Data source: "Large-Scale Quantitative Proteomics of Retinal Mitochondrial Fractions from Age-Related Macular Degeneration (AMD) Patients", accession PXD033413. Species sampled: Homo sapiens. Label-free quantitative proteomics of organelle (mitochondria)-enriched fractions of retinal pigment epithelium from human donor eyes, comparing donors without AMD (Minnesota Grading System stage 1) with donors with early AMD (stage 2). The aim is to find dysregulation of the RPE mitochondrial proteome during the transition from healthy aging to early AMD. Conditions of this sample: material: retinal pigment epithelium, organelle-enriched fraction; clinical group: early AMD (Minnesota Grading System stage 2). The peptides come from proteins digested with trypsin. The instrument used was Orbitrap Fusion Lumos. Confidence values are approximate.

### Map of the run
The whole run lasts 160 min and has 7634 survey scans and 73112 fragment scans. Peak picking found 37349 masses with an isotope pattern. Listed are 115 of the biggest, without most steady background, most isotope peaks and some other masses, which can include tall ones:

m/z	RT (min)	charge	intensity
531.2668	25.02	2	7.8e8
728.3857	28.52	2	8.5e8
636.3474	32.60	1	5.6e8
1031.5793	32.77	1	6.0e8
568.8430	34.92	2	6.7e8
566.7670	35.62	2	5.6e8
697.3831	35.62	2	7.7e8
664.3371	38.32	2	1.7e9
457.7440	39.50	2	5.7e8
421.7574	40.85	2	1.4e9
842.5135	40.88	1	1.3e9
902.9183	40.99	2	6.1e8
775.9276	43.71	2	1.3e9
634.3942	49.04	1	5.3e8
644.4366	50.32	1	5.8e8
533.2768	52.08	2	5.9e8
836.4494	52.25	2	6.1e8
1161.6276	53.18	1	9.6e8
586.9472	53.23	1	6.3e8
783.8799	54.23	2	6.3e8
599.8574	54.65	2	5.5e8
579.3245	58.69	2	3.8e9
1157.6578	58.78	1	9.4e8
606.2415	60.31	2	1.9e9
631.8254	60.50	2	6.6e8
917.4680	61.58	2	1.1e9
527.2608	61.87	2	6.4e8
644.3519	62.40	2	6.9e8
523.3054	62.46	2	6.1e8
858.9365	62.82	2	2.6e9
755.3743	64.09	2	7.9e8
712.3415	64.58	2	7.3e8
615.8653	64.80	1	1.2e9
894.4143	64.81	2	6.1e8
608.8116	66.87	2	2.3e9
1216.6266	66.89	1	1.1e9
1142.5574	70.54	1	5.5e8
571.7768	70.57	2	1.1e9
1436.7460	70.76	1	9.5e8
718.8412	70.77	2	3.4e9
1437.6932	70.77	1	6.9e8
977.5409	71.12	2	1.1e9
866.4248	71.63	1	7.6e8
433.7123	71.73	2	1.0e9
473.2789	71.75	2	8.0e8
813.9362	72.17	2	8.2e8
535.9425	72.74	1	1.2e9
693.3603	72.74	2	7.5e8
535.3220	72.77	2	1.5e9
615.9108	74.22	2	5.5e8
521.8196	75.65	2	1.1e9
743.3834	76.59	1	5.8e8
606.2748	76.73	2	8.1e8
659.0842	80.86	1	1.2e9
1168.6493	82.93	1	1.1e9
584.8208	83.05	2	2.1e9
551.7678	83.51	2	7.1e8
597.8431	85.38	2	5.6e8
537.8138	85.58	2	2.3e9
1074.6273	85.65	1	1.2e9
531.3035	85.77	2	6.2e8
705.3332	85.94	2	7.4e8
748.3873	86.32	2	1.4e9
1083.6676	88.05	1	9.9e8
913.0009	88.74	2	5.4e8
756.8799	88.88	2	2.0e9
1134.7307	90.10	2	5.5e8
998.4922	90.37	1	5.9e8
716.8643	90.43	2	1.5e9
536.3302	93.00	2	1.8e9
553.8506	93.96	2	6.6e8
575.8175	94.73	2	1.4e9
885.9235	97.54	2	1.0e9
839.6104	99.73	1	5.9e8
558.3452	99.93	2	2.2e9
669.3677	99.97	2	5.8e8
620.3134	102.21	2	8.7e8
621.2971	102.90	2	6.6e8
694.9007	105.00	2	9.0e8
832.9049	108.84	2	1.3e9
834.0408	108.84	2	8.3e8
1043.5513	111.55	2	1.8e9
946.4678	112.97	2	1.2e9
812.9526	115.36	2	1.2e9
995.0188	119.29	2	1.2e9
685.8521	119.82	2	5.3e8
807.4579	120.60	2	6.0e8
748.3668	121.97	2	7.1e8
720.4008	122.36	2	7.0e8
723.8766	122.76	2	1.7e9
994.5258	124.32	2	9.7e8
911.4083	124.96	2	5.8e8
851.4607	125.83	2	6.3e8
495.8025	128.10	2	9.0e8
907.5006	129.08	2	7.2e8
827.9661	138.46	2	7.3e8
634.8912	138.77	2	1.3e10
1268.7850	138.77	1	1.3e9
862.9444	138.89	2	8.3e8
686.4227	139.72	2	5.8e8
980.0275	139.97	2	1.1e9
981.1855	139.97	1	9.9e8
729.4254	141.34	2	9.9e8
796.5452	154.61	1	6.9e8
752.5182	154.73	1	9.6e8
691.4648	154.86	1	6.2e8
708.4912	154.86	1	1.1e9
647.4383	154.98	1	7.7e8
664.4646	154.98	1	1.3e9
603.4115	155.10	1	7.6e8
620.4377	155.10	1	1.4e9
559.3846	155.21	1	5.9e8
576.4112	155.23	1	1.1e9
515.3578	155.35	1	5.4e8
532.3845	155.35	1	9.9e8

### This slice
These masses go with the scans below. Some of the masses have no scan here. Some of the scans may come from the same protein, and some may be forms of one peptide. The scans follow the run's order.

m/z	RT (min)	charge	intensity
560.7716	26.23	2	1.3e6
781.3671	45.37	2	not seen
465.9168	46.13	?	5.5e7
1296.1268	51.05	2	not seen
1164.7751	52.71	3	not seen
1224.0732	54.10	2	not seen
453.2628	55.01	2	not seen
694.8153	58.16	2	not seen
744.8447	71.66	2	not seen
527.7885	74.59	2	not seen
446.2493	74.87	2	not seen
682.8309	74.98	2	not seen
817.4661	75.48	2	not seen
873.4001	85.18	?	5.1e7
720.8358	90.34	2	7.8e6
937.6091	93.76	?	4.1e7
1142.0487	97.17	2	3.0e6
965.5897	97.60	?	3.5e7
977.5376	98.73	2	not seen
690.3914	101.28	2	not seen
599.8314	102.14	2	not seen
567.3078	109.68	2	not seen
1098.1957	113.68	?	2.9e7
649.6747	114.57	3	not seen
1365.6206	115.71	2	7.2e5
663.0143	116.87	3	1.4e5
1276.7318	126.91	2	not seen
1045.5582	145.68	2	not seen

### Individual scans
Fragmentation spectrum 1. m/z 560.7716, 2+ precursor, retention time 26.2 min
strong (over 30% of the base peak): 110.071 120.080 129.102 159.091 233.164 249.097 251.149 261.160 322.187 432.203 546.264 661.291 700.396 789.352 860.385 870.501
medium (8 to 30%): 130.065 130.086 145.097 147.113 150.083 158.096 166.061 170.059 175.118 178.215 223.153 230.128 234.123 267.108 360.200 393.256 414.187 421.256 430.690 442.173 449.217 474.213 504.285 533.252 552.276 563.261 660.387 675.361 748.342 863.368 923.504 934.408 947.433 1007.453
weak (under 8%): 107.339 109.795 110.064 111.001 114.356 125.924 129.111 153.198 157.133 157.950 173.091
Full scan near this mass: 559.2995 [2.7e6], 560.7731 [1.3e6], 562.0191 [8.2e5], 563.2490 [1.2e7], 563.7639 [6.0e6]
Best candidate: IFAQDGEGQR
Probability correct: 99%
Fragment assignments:
| m/z | ion |
|---|---|
| 120.080 | imm. F |
| 175.118 | y1 |
| 233.164 | a2 |
| 261.160 | b2 |
| 360.200 | y3 |
| 546.264 | y5 |
| 661.291 | y6 |
| 789.352 | y7 |
| 860.385 | y8 |
| 1007.453 | y9 |
Probably mixed in: LHAVPAANTVK, 2+, precursor 560.83. Ions: y1 147.113, b2 251.149, b3 322.187, b4 421.256, b7 660.387, y7 700.396, y9 870.501

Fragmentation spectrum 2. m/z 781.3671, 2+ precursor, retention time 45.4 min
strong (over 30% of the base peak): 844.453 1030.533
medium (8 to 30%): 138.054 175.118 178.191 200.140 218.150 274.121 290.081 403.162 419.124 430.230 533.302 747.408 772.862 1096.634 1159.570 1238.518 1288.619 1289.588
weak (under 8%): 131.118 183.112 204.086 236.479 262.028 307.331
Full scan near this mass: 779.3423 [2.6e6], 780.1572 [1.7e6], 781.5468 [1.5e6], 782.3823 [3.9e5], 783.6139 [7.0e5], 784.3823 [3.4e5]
Best candidate: LC[Carbamidomethyl]EEWPVDETKR
Probability correct: 99%
Fragment assignments:
| m/z | ion |
|---|---|
| 175.118 | y1 |
| 274.121 | b2 |
| 290.081 | int(C[Carbamidomethyl]E) |
| 403.162 | b3 |
| 419.124 | int(C[Carbamidomethyl]EE) |
| 533.302 | y4 |
| 747.408 | y6 |
| 772.862 | precursor-NH3++ |
| 844.453 | y7 |
| 1030.533 | y8 |
| 1159.570 | y9 |
| 1288.619 | y10 |

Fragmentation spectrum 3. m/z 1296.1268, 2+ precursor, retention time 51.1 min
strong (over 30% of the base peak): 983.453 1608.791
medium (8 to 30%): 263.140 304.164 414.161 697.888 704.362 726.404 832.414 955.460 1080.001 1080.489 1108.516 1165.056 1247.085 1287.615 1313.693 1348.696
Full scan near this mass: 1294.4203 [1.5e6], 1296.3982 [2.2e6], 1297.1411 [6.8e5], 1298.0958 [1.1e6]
Best candidate: VYLGPGSDGHPYSTQSIQQGSAVSR
Probability correct: 90%
Fragment assignments:
| m/z | ion |
|---|---|
| 263.140 | b2 |
| 414.161 | int(PGSDG) |
| 704.362 | y7 |
| 832.414 | y8 |
| 955.460 | a10 |
| 983.453 | b10 |
| 1080.001 | y21++ |
| 1080.489 | b21++ |
| 1108.516 | y22++ |
| 1165.056 | y23++ |
| 1287.615 | precursor-NH3++ |
| 1348.696 | y13 |
| 1608.791 | y15 |

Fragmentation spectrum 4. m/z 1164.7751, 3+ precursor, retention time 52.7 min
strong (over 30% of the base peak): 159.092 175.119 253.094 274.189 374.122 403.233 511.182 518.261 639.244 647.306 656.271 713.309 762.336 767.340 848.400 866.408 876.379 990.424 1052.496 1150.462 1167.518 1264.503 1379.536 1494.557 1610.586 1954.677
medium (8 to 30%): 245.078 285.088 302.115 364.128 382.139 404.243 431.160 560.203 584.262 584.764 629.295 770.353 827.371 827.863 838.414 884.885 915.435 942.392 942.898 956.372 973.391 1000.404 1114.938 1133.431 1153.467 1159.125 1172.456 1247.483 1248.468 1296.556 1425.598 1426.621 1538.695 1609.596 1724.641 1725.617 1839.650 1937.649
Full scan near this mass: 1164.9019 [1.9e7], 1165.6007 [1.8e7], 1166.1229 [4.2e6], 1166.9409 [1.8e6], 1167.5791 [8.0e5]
Best candidate: HDEEQKVWDEEIDDDDDDNC[Carbamidomethyl]NNDEDEVR
Probability correct: 99%
Fragment assignments:
| m/z | ion |
|---|---|
| 159.092 | imm. W |
| 175.119 | y1 |
| 245.078 | int(DE) |
| 253.094 | b2 |
| 274.189 | y2 |
| 302.115 | int(WD) |
| 364.128 | b3-H2O |
| 374.122 | int(DEE) |
| 382.139 | b3 |
| 403.233 | y3 |
| 431.160 | int(WDE) |
| 511.182 | b4 |
| 518.261 | y4 |
| 560.203 | int(WDEE) |
| 584.262 | b9++ |
| 584.764 | b9++ M+1 |
| 629.295 | y5-H2O |
| 639.244 | b5 |
| 647.306 | y5 |
| 713.309 | b11++ |
| 762.336 | y6 |
| 767.340 | b6 |
| 827.371 | b13++ |
| 838.414 | a7 |
| 848.400 | b7-H2O |
| 866.408 | b7 |
| 876.379 | y7 |
| 884.885 | b14++ |
| 942.392 | b15++ |
| 942.898 | b15++ M+1 |
| 973.391 | y8-NH3 |
| 990.424 | y8 |
| 1052.496 | b8 |
| 1114.938 | b18++ |
| 1133.431 | y9-NH3 |
| 1150.462 | y9 |
| 1159.125 | precursor-NH3+++ |
| 1167.518 | b9 |
| 1247.483 | y10-NH3 |
| 1264.503 | y10 |
| 1296.556 | b10 |
| 1379.536 | y11 |
| 1425.598 | b11 |
| 1494.557 | y12 |
| 1538.695 | b12 |
| 1609.596 | y13 |
| 1610.586 | y13 M+1 |
| 1724.641 | y14 |
| 1839.650 | y15 |
| 1937.649 | y16-NH3 |
| 1954.677 | y16 |

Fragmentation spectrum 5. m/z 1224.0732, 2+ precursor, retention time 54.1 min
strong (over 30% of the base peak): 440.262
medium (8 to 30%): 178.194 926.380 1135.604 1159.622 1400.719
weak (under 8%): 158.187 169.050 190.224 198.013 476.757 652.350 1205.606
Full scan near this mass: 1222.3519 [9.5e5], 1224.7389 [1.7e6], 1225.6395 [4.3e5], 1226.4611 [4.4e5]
Best candidate: ASC[Carbamidomethyl]DAGPMVASHQSPLVSPDPPAR
Probability correct: 60%
Alternatives: something unlisted, probability 40%
Fragment assignments:
| m/z | ion |
|---|---|
| 440.262 | y4 |
| 652.350 | y6 |
| 1135.604 | y11 |
| 1400.719 | y13 |

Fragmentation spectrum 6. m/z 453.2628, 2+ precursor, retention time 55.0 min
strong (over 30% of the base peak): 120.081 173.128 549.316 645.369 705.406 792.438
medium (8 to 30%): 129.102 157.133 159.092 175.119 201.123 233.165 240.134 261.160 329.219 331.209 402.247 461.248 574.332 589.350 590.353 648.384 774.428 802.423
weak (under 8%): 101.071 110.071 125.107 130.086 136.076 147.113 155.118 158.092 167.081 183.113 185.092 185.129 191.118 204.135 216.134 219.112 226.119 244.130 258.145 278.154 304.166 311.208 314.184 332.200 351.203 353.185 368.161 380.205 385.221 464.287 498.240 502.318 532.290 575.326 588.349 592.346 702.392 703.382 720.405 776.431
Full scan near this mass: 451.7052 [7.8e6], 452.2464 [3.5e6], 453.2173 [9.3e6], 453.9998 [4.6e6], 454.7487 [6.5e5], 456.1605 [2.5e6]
Best candidate: LSGVFAGVR
Probability correct: 99%
Fragment assignments:
| m/z | ion |
|---|---|
| 120.081 | imm. F |
| 158.092 | y1-NH3 |
| 173.128 | a2 |
| 175.119 | y1 |
| 183.113 | b2-H2O |
| 191.118 | int(FA-CO) |
| 201.123 | b2 |
| 219.112 | int(FA) |
| 226.119 | int(SGV-H2O) |
| 240.134 | b3-H2O |
| 244.130 | int(SGV) |
| 258.145 | b3 |
| 304.166 | int(GVF) |
| 314.184 | y3-NH3 |
| 331.209 | y3 |
| 385.221 | y4-NH3 |
| 402.247 | y4 |
| 532.290 | y5-NH3 |
| 549.316 | y5 |
| 648.384 | y6 |
| 705.406 | y7 |
| 774.428 | y8-H2O |
| 792.438 | y8 |

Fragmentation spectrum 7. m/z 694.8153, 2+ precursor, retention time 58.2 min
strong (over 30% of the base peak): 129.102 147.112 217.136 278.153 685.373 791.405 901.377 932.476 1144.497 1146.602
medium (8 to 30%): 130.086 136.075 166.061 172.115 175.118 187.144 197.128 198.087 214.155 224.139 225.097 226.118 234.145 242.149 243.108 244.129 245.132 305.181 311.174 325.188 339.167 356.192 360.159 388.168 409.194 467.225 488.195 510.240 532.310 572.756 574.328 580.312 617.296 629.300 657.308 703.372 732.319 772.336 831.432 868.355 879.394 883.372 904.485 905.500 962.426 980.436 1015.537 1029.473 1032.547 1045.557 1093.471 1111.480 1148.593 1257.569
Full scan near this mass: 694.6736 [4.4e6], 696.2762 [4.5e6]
Best candidate: MLDKEDFTMMK
Probability correct: 99%
Fragment assignments:
| m/z | ion |
|---|---|
| 129.102 | y1-H2O |
| 130.086 | y1-NH3 |
| 147.112 | y1 |
| 217.136 | a2 |
| 244.129 | int(DK) |
| 245.132 | b2 |
| 278.153 | y2 |
| 360.159 | b3 |
| 409.194 | y3 |
| 488.195 | int(DKED) |
| 510.240 | y4 |
| 572.756 | y9++ |
| 617.296 | b5 |
| 629.300 | y10++ |
| 657.308 | y5 |
| 732.319 | b6 |
| 772.336 | y6 |
| 879.394 | b7 |
| 883.372 | y7-H2O |
| 901.377 | y7 |
| 962.426 | b8-H2O |
| 980.436 | b8 |
| 1029.473 | y8 |
| 1093.471 | b9-H2O |
| 1111.480 | b9 |
| 1144.497 | y9 |
| 1257.569 | y10 |
Probably mixed in: QNLQLC[Carbamidomethyl]VQVASK, 2+, precursor 694.37. Ions: y2 234.145, b2 243.108, y3 305.181, b3 356.192, y5 532.310, y7 791.405, y8 904.485, y9 1032.547

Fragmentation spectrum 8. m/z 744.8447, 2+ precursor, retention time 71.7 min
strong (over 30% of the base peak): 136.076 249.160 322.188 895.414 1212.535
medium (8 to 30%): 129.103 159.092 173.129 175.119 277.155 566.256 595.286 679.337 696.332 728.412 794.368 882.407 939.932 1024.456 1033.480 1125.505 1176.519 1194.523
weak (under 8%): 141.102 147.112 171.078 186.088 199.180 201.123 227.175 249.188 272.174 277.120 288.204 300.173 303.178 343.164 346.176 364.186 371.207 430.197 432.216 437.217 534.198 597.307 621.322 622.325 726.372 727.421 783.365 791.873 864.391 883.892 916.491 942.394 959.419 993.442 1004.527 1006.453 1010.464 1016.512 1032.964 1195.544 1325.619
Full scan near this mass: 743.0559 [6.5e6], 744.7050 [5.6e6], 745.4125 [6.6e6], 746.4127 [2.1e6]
Best candidate: YLSTETDIEDFR
Probability correct: 99%
Fragment assignments:
| m/z | ion |
|---|---|
| 136.076 | imm. Y |
| 173.129 | int(LS-CO) |
| 175.119 | y1 |
| 201.123 | int(LS) |
| 249.160 | a2 |
| 277.155 | b2 |
| 322.188 | y2 |
| 346.176 | b3-H2O |
| 364.186 | b3 |
| 437.217 | y3 |
| 566.256 | y4 |
| 679.337 | y5 |
| 794.368 | y6 |
| 895.414 | y7 |
| 1006.453 | y8-H2O |
| 1024.456 | y8 |
| 1125.505 | y9 |
| 1194.523 | y10-H2O |
| 1212.535 | y10 |
| 1325.619 | y11 |

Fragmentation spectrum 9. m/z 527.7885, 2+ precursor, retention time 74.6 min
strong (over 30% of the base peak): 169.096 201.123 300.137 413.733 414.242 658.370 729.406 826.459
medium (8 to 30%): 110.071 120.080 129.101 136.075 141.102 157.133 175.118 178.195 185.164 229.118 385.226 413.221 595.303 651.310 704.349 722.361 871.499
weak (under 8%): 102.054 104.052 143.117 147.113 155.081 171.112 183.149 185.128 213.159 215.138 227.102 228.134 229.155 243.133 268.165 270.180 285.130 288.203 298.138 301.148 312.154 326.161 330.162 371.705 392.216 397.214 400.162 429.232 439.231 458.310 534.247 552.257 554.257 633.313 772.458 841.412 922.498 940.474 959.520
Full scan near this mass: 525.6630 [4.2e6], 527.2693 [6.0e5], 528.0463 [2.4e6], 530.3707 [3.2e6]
Best candidate: DIPAMLPAAR
Probability correct: 99%
Fragment assignments:
| m/z | ion |
|---|---|
| 104.052 | imm. M |
| 141.102 | int(PA-CO) |
| 169.096 | int(PA) |
| 175.118 | y1 |
| 201.123 | a2 |
| 229.118 | b2 |
| 300.137 | int(PAM) |
| 413.221 | int(IPAM) |
| 413.733 | y8++ |
| 414.242 | y4 |
| 658.370 | y6 |
| 729.406 | y7 |
| 826.459 | y8 |

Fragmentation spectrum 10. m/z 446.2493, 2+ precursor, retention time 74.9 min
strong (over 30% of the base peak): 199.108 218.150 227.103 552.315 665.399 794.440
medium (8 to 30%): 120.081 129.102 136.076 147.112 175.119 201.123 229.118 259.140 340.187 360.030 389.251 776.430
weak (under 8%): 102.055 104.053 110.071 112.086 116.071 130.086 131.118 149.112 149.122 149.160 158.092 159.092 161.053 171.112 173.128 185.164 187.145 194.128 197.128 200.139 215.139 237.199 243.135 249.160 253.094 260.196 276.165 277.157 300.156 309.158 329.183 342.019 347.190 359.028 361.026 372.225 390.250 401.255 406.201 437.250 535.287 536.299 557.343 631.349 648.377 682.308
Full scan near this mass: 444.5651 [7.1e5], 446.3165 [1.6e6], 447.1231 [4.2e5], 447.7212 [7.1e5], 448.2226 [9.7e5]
Best candidate: PEIYLTR
Probability correct: 99%
Fragment assignments:
| m/z | ion |
|---|---|
| 102.055 | imm. E |
| 112.086 | imm. R-NH3 |
| 136.076 | imm. Y |
| 158.092 | y1-NH3 |
| 175.119 | y1 |
| 187.145 | int(LT-CO) |
| 197.128 | int(LT-H2O) |
| 199.108 | a2 |
| 215.139 | int(LT) |
| 227.103 | b2 |
| 243.135 | int(EI) |
| 249.160 | int(IY-CO) |
| 259.140 | y2-NH3 |
| 276.165 | y2 |
| 277.157 | int(IY) |
| 340.187 | b3 |
| 372.225 | y3-NH3 |
| 389.251 | y3 |
| 406.201 | int(EIY) |
| 437.250 | precursor-H2O++ |
| 535.287 | y4-NH3 |
| 552.315 | y4 |
| 648.377 | y5-NH3 |
| 665.399 | y5 |
| 776.430 | y6-H2O |
| 794.440 | y6 |

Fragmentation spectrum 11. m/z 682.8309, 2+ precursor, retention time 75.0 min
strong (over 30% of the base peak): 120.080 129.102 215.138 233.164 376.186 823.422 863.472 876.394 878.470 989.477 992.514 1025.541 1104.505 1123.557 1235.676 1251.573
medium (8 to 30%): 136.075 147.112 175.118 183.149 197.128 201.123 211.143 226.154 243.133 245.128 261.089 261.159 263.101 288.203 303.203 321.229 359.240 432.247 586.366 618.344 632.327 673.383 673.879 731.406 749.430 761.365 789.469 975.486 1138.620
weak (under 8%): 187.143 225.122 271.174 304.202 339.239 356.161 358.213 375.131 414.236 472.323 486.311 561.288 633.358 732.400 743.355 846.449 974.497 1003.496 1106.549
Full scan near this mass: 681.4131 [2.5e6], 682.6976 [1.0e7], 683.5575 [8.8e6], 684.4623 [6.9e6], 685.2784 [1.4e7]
Best candidate: IFDIDEAEEGVK
Probability correct: 99%
Fragment assignments:
| m/z | ion |
|---|---|
| 120.080 | imm. F |
| 129.102 | y1-H2O |
| 147.112 | y1 |
| 233.164 | a2 |
| 261.159 | b2 |
| 303.203 | y3 |
| 376.186 | b3 |
| 414.236 | y4-H2O |
| 432.247 | y4 |
| 561.288 | y5 |
| 632.327 | y6 |
| 743.355 | y7-H2O |
| 761.365 | y7 |
| 876.394 | y8 |
| 989.477 | y9 |
| 1104.505 | y10 |
| 1251.573 | y11 |
Probably mixed in: KPLFFGEGTVLR, 2+, precursor 682.39. Ions: y1 175.118, b2 226.154, y2 288.203, b3 339.239, y7 731.406, y8 878.470, y9 1025.541, y10 1138.620, y11 1235.676

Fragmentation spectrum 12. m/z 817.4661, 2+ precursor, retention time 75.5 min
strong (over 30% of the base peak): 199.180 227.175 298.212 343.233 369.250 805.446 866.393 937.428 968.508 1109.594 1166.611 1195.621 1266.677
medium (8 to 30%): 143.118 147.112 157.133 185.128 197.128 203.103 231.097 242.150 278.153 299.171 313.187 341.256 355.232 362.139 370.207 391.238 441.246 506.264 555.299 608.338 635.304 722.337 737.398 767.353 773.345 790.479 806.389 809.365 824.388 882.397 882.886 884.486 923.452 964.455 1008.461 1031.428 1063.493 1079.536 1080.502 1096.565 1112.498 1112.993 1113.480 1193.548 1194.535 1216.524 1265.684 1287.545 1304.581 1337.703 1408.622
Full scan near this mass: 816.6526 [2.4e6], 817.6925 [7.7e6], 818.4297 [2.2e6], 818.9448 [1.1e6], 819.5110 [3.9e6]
Best candidate: ALLAVGPGAGEAQGVPVK
Probability correct: 90%
Fragment assignments:
| m/z | ion |
|---|---|
| 147.112 | y1 |
| 157.133 | a2 |
| 185.128 | b2 |
| 298.212 | b3 |
| 341.256 | a4 |
| 343.233 | y3 |
| 369.250 | b4 |
| 555.299 | y12++ |
| 884.486 | y9 |
| 1109.594 | y12 |
| 1166.611 | y13 |
| 1265.684 | y14 |

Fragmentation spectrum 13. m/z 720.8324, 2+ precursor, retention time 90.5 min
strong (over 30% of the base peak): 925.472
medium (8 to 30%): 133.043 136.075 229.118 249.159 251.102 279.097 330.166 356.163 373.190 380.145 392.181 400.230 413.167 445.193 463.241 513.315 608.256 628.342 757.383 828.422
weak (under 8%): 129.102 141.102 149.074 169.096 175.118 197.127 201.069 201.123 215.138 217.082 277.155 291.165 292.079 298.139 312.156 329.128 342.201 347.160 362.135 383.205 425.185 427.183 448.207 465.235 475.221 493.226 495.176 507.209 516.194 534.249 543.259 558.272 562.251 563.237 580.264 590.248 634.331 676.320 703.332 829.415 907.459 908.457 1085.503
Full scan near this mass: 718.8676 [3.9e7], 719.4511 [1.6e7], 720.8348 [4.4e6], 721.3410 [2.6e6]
Best candidate: [Gln->pyro-Glu]-QLMC[Carbamidomethyl]PAEDLPQR
Probability correct: 99%
Fragment assignments:
| m/z | ion |
|---|---|
| 133.043 | imm. C(cam) |
| 141.102 | int(PA-CO) |
| 169.096 | int(PA) |
| 175.118 | y1 |
| 197.127 | a2 |
| 201.123 | int(DL-CO) |
| 229.118 | int(DL) |
| 292.079 | int(MC[Carbamidomethyl]) |
| 298.139 | int(PAE) |
| 329.128 | int(C[Carbamidomethyl]PA) |
| 356.163 | b3 |
| 383.205 | y3-NH3 |
| 400.230 | y3 |
| 413.167 | int(PAED) |
| 463.241 | y8++ |
| 513.315 | y4 |
| 516.194 | b4 |
| 534.249 | y9-H2O++ |
| 543.259 | y9++ |
| 628.342 | y5 |
| 757.383 | y6 |
| 828.422 | y7 |
| 907.459 | y8-H2O |
| 908.457 | y8-H2O M+1 |
| 925.472 | y8 |
| 1085.503 | y9 |

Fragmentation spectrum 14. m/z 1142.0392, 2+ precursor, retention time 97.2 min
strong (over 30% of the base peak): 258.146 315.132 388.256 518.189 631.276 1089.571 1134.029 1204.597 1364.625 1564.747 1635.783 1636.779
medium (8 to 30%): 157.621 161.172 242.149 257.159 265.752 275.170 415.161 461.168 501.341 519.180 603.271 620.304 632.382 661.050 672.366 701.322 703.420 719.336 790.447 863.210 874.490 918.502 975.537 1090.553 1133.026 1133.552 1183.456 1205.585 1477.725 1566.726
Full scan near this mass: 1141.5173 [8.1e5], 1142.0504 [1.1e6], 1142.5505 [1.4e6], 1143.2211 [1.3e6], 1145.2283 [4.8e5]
Best candidate: QGEYGLASIC[Carbamidomethyl]N[Deamidated]GGGGASAMLIQK
Probability correct: 98%
Fragment assignments:
| m/z | ion |
|---|---|
| 242.149 | int(IQ) |
| 257.159 | y2-H2O |
| 258.146 | y2-NH3 |
| 275.170 | y2 |
| 315.132 | b3 |
| 388.256 | y3 |
| 461.168 | b4-NH3 |
| 501.341 | y4 |
| 518.189 | b5-NH3 |
| 631.276 | b6-NH3 |
| 632.382 | y5 |
| 701.322 | b7-H2O |
| 703.420 | y6 |
| 719.336 | b7 |
| 790.447 | y7 |
| 918.502 | y9 |
| 975.537 | y10 |
| 1089.571 | y12 |
| 1133.026 | precursor-H2O++ |
| 1204.597 | y13 |
| 1364.625 | y14 |
| 1477.725 | y15 |
| 1564.747 | y16 |
| 1635.783 | y17 |
| 1636.779 | y17 M+1 |

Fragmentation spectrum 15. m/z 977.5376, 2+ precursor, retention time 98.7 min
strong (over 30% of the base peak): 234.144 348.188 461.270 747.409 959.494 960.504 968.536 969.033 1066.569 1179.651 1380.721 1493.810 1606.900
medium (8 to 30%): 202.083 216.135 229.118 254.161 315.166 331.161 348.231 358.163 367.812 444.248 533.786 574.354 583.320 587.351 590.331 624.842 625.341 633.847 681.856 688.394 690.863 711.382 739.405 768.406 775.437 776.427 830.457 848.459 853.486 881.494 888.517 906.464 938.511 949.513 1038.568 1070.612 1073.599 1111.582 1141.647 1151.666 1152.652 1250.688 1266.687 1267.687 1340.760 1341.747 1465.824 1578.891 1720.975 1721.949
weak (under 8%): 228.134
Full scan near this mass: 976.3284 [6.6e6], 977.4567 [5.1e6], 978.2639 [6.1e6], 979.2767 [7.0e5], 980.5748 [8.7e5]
Best candidate: RPTVEQGLGQLSNLLNSK
Probability correct: 99%
Fragment assignments:
| m/z | ion |
|---|---|
| 202.083 | int(SN) |
| 216.135 | y2-H2O |
| 228.134 | int(NL) |
| 229.118 | int(VE) |
| 234.144 | y2 |
| 254.161 | b2 |
| 315.166 | int(LSN) |
| 331.161 | y3-NH3 |
| 348.188 | y3 |
| 444.248 | y4-NH3 |
| 461.270 | y4 |
| 533.786 | b10++ |
| 574.354 | y5 |
| 583.320 | b5 |
| 590.331 | b11++ |
| 624.842 | b12-H2O++ |
| 625.341 | b12-NH3++ |
| 633.847 | b12++ |
| 681.856 | b13-H2O++ |
| 688.394 | y6 |
| 690.863 | b13++ |
| 711.382 | b6 |
| 747.409 | b14++ |
| 768.406 | b7 |
| 775.437 | y7 |
| 853.486 | a8 |
| 881.494 | b8 |
| 888.517 | y8 |
| 938.511 | b9 |
| 968.536 | precursor-H2O++ |
| 969.033 | precursor-NH3++ |
| 1038.568 | a10 |
| 1066.569 | b10 |
| 1073.599 | y10 |
| 1179.651 | b11 |
| 1266.687 | b12 |
| 1267.687 | b12 M+1 |
| 1380.721 | b13 |
| 1465.824 | a14 |
| 1493.810 | b14 |
| 1578.891 | a15 |
| 1606.900 | b15 |

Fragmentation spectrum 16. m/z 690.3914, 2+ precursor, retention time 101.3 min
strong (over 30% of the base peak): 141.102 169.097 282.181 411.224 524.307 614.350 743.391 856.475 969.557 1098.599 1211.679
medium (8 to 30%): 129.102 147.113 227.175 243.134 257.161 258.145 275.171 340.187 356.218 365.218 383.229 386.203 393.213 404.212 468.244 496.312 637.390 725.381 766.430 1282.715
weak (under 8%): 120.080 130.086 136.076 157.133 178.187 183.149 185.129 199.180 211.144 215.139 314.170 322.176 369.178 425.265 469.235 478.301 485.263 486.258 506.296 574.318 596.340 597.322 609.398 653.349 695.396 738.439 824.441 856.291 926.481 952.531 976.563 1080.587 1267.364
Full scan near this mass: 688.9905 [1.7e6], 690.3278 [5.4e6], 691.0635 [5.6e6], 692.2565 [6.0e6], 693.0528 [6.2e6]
Best candidate: PALELLEPIEQK
Probability correct: 99%
Fragment assignments:
| m/z | ion |
|---|---|
| 129.102 | y1-H2O |
| 130.086 | y1-NH3 |
| 141.102 | a2 |
| 147.113 | y1 |
| 157.133 | int(AL-CO) |
| 169.097 | b2 |
| 183.149 | int(PI-CO) |
| 185.129 | int(AL) |
| 199.180 | int(LL-CO) |
| 211.144 | int(PI) |
| 215.139 | int(LE-CO) |
| 227.175 | int(LL) |
| 243.134 | int(LE) |
| 257.161 | y2-H2O |
| 258.145 | y2-NH3 |
| 275.171 | y2 |
| 282.181 | b3 |
| 314.170 | int(ALE) |
| 322.176 | int(LEP-H2O) |
| 340.187 | int(LEP) |
| 356.218 | int(LEL) |
| 383.229 | a4 |
| 386.203 | y3-H2O |
| 393.213 | b4-H2O |
| 404.212 | y3 |
| 411.224 | b4 |
| 468.244 | int(PIEQ) |
| 485.263 | int(ELLE) |
| 496.312 | a5 |
| 506.296 | b5-H2O |
| 524.307 | b5 |
| 596.340 | y5-H2O |
| 597.322 | y5-NH3 |
| 609.398 | a6 |
| 614.350 | y5 |
| 637.390 | b6 |
| 725.381 | y6-H2O |
| 738.439 | a7 |
| 743.391 | y6 |
| 766.430 | b7 |
| 856.475 | y7 |
| 952.531 | y8-NH3 |
| 969.557 | y8 |
| 976.563 | b9 |
| 1080.587 | y9-H2O |
| 1098.599 | y9 |
| 1211.679 | y10 |
| 1282.715 | y11 |

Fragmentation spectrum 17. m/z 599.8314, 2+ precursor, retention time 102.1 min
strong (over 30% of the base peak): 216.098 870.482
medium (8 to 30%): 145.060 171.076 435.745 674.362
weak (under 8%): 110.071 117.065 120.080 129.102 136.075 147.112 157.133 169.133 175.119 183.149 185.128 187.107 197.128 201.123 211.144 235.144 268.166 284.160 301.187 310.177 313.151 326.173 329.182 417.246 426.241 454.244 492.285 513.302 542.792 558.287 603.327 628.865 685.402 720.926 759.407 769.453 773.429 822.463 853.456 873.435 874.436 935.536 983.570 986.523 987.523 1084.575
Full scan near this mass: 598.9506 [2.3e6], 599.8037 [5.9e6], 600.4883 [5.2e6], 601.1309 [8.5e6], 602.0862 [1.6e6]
Best candidate: SGALPVAWLER
Probability correct: 99%
Fragment assignments:
| m/z | ion |
|---|---|
| 117.065 | a2 |
| 145.060 | b2 |
| 157.133 | int(AL-CO) |
| 169.133 | int(PV-CO) |
| 175.119 | y1 |
| 183.149 | int(LP-CO) |
| 185.128 | int(AL) |
| 197.128 | int(PV) |
| 211.144 | int(LP) |
| 216.098 | b3 |
| 268.166 | int(PVA) |
| 301.187 | a4 |
| 329.182 | b4 |
| 417.246 | y3 |
| 426.241 | b5 |
| 435.745 | y7++ |
| 454.244 | int(PVAW) |
| 492.285 | y8++ |
| 603.327 | y4 |
| 674.362 | y5 |
| 773.429 | y6 |
| 853.456 | y7-NH3 |
| 870.482 | y7 |
| 983.570 | y8 |

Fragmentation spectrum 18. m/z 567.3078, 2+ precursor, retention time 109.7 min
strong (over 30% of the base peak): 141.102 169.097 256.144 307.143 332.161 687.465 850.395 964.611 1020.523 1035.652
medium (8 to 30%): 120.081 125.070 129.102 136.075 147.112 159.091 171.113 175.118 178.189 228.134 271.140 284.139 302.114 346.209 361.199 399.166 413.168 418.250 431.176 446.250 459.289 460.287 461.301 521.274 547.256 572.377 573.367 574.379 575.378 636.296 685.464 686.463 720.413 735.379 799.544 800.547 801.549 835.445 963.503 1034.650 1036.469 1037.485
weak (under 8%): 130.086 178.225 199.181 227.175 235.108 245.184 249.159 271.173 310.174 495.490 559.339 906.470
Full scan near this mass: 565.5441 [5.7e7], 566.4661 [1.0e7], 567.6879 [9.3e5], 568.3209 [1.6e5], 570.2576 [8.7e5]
Best candidate: IGGADFLVWR
Probability correct: 99%
Fragment assignments:
| m/z | ion |
|---|---|
| 120.081 | imm. F |
| 159.091 | imm. W |
| 171.113 | b2 |
| 175.118 | y1 |
| 228.134 | b3 |
| 361.199 | y2 |
| 720.413 | y5 |
| 835.445 | y6 |
| 906.470 | y7 |
| 963.503 | y8 |
| 1020.523 | y9 |

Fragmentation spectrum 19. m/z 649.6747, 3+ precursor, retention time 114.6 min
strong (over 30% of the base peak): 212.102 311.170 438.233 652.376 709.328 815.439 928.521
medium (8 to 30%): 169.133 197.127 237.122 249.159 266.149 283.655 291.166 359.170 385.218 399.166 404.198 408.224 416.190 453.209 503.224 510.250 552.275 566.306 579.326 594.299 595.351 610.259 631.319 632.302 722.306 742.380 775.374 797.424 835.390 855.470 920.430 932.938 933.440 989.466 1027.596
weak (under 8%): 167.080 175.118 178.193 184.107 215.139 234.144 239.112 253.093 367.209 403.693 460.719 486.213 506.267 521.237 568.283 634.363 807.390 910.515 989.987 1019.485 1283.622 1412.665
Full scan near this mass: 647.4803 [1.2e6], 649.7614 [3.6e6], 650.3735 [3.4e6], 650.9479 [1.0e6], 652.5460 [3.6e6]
Best candidate: unassigned

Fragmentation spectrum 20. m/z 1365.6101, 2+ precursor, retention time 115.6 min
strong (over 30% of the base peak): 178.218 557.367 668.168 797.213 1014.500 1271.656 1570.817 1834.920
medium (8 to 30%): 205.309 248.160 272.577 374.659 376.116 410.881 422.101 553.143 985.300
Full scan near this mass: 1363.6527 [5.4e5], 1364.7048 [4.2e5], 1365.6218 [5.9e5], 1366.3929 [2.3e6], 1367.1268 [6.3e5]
Best candidate: C[Pyro-carbamidomethyl]DYMDEVTYGELEKEEAQPIVTK
Probability correct: 40%
Alternatives: something unlisted, probability 60%
Fragment assignments:
| m/z | ion |
|---|---|
| 248.160 | y2 |
| 376.116 | int(MDE) |
| 422.101 | b3 |
| 553.143 | b4 |
| 557.367 | y5 |
| 668.168 | b5 |
| 797.213 | b6 |
| 1570.817 | y14 |
| 1834.920 | y16 |

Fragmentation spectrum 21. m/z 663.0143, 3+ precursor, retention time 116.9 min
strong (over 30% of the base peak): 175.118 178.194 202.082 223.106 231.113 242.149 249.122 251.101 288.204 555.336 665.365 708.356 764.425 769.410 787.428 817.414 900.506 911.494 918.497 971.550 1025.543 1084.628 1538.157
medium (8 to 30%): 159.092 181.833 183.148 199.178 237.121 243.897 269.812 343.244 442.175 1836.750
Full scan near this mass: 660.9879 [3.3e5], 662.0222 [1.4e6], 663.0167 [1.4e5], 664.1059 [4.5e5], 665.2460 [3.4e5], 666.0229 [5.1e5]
Best candidate: unknown

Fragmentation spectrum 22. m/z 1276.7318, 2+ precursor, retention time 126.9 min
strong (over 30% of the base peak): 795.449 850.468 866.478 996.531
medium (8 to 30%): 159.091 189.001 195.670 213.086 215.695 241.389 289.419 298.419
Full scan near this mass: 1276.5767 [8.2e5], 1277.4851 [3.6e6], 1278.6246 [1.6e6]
Best candidate: LRSVGAPGGAPTPALGPSAPQKPLRR as its M+1 isotope
Probability correct: 60%
Alternatives: something unlisted, probability 40%
Fragment assignments:
| m/z | ion |
|---|---|
| 795.449 | b9 |
| 866.478 | b10 |

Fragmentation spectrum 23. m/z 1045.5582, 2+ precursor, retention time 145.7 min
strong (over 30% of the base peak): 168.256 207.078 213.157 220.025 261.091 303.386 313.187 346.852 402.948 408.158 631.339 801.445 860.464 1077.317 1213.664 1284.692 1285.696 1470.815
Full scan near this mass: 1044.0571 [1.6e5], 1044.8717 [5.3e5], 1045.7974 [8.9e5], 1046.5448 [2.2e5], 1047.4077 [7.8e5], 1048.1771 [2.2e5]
Best candidate: MEFVLSVAGEIIGLGNVWR
Probability correct: 90%
Fragment assignments:
| m/z | ion |
|---|---|
| 261.091 | b2 |
| 408.158 | b3 |
| 631.339 | y5 |
| 801.445 | y7 |
| 1213.664 | y11 |
| 1284.692 | y12 |
| 1285.696 | y12 M+1 |
| 1470.815 | y14 |

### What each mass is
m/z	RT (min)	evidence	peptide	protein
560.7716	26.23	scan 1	IFAQDGEGQR	FLNB
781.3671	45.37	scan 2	LC[Carbamidomethyl]EEWPVDETKR	UQCC2
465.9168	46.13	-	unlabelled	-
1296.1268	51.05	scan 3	VYLGPGSDGHPYSTQSIQQGSAVSR	PLXNB1
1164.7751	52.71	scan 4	HDEEQKVWDEEIDDDDDDNC[Carbamidomethyl]NNDEDEVR	ERMN
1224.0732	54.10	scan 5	ASC[Carbamidomethyl]DAGPMVASHQSPLVSPDPPAR (uncertain)	PLXNB1, if the peptide is right
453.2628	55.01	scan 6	LSGVFAGVR	LIPE
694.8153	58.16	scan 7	MLDKEDFTMMK	GYS1
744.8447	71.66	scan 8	YLSTETDIEDFR	CHDH
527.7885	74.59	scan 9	DIPAMLPAAR	YIPF3
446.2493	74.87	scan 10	PEIYLTR	PLXNB1 (or a close relative)
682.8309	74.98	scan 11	IFDIDEAEEGVK	EIF2S2
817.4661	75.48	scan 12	ALLAVGPGAGEAQGVPVK	PLXNB1
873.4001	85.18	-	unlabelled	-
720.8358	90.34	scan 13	[Gln->pyro-Glu]-QLMC[Carbamidomethyl]PAEDLPQR	SLC6A13
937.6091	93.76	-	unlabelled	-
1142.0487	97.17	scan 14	QGEYGLASIC[Carbamidomethyl]N[Deamidated]GGGGASAMLIQK	ACAT1
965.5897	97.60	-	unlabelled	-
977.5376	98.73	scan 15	RPTVEQGLGQLSNLLNSK	PLXNB1
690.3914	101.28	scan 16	PALELLEPIEQK	GDI2
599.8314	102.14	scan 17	SGALPVAWLER	GPAA1
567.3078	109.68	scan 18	IGGADFLVWR	LEMD3
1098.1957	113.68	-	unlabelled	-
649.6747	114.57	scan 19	unlabelled	-
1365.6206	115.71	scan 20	C[Pyro-carbamidomethyl]DYMDEVTYGELEKEEAQPIVTK (only a guess)	HNRNPUL2, if the peptide is right
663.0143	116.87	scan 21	unlabelled	-
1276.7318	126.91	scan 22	LRSVGAPGGAPTPALGPSAPQKPLRR as its M+1 isotope (uncertain)	NHSL3, if the peptide is right
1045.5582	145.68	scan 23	MEFVLSVAGEIIGLGNVWR	SLC6A13 (or a close relative)

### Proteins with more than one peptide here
- Scans 3, 10, 12 and 15: 4 peptides of Plexin-B1 (PLXNB1, O43157). These scans cover residues 431-455, 1596-1613, 1753-1770 and 1915-1921 of its 2135 residues. 1 of the peptides could also come from a close relative. Scan 5 may belong here too.
- Scans 13 and 23: 2 peptides of Sodium- and chloride-dependent GABA transporter 2 (SLC6A13, Q9NSD5). These scans cover residues 39-57 and 566-577 of its 602 residues. 1 of the peptides could also come from a close relative.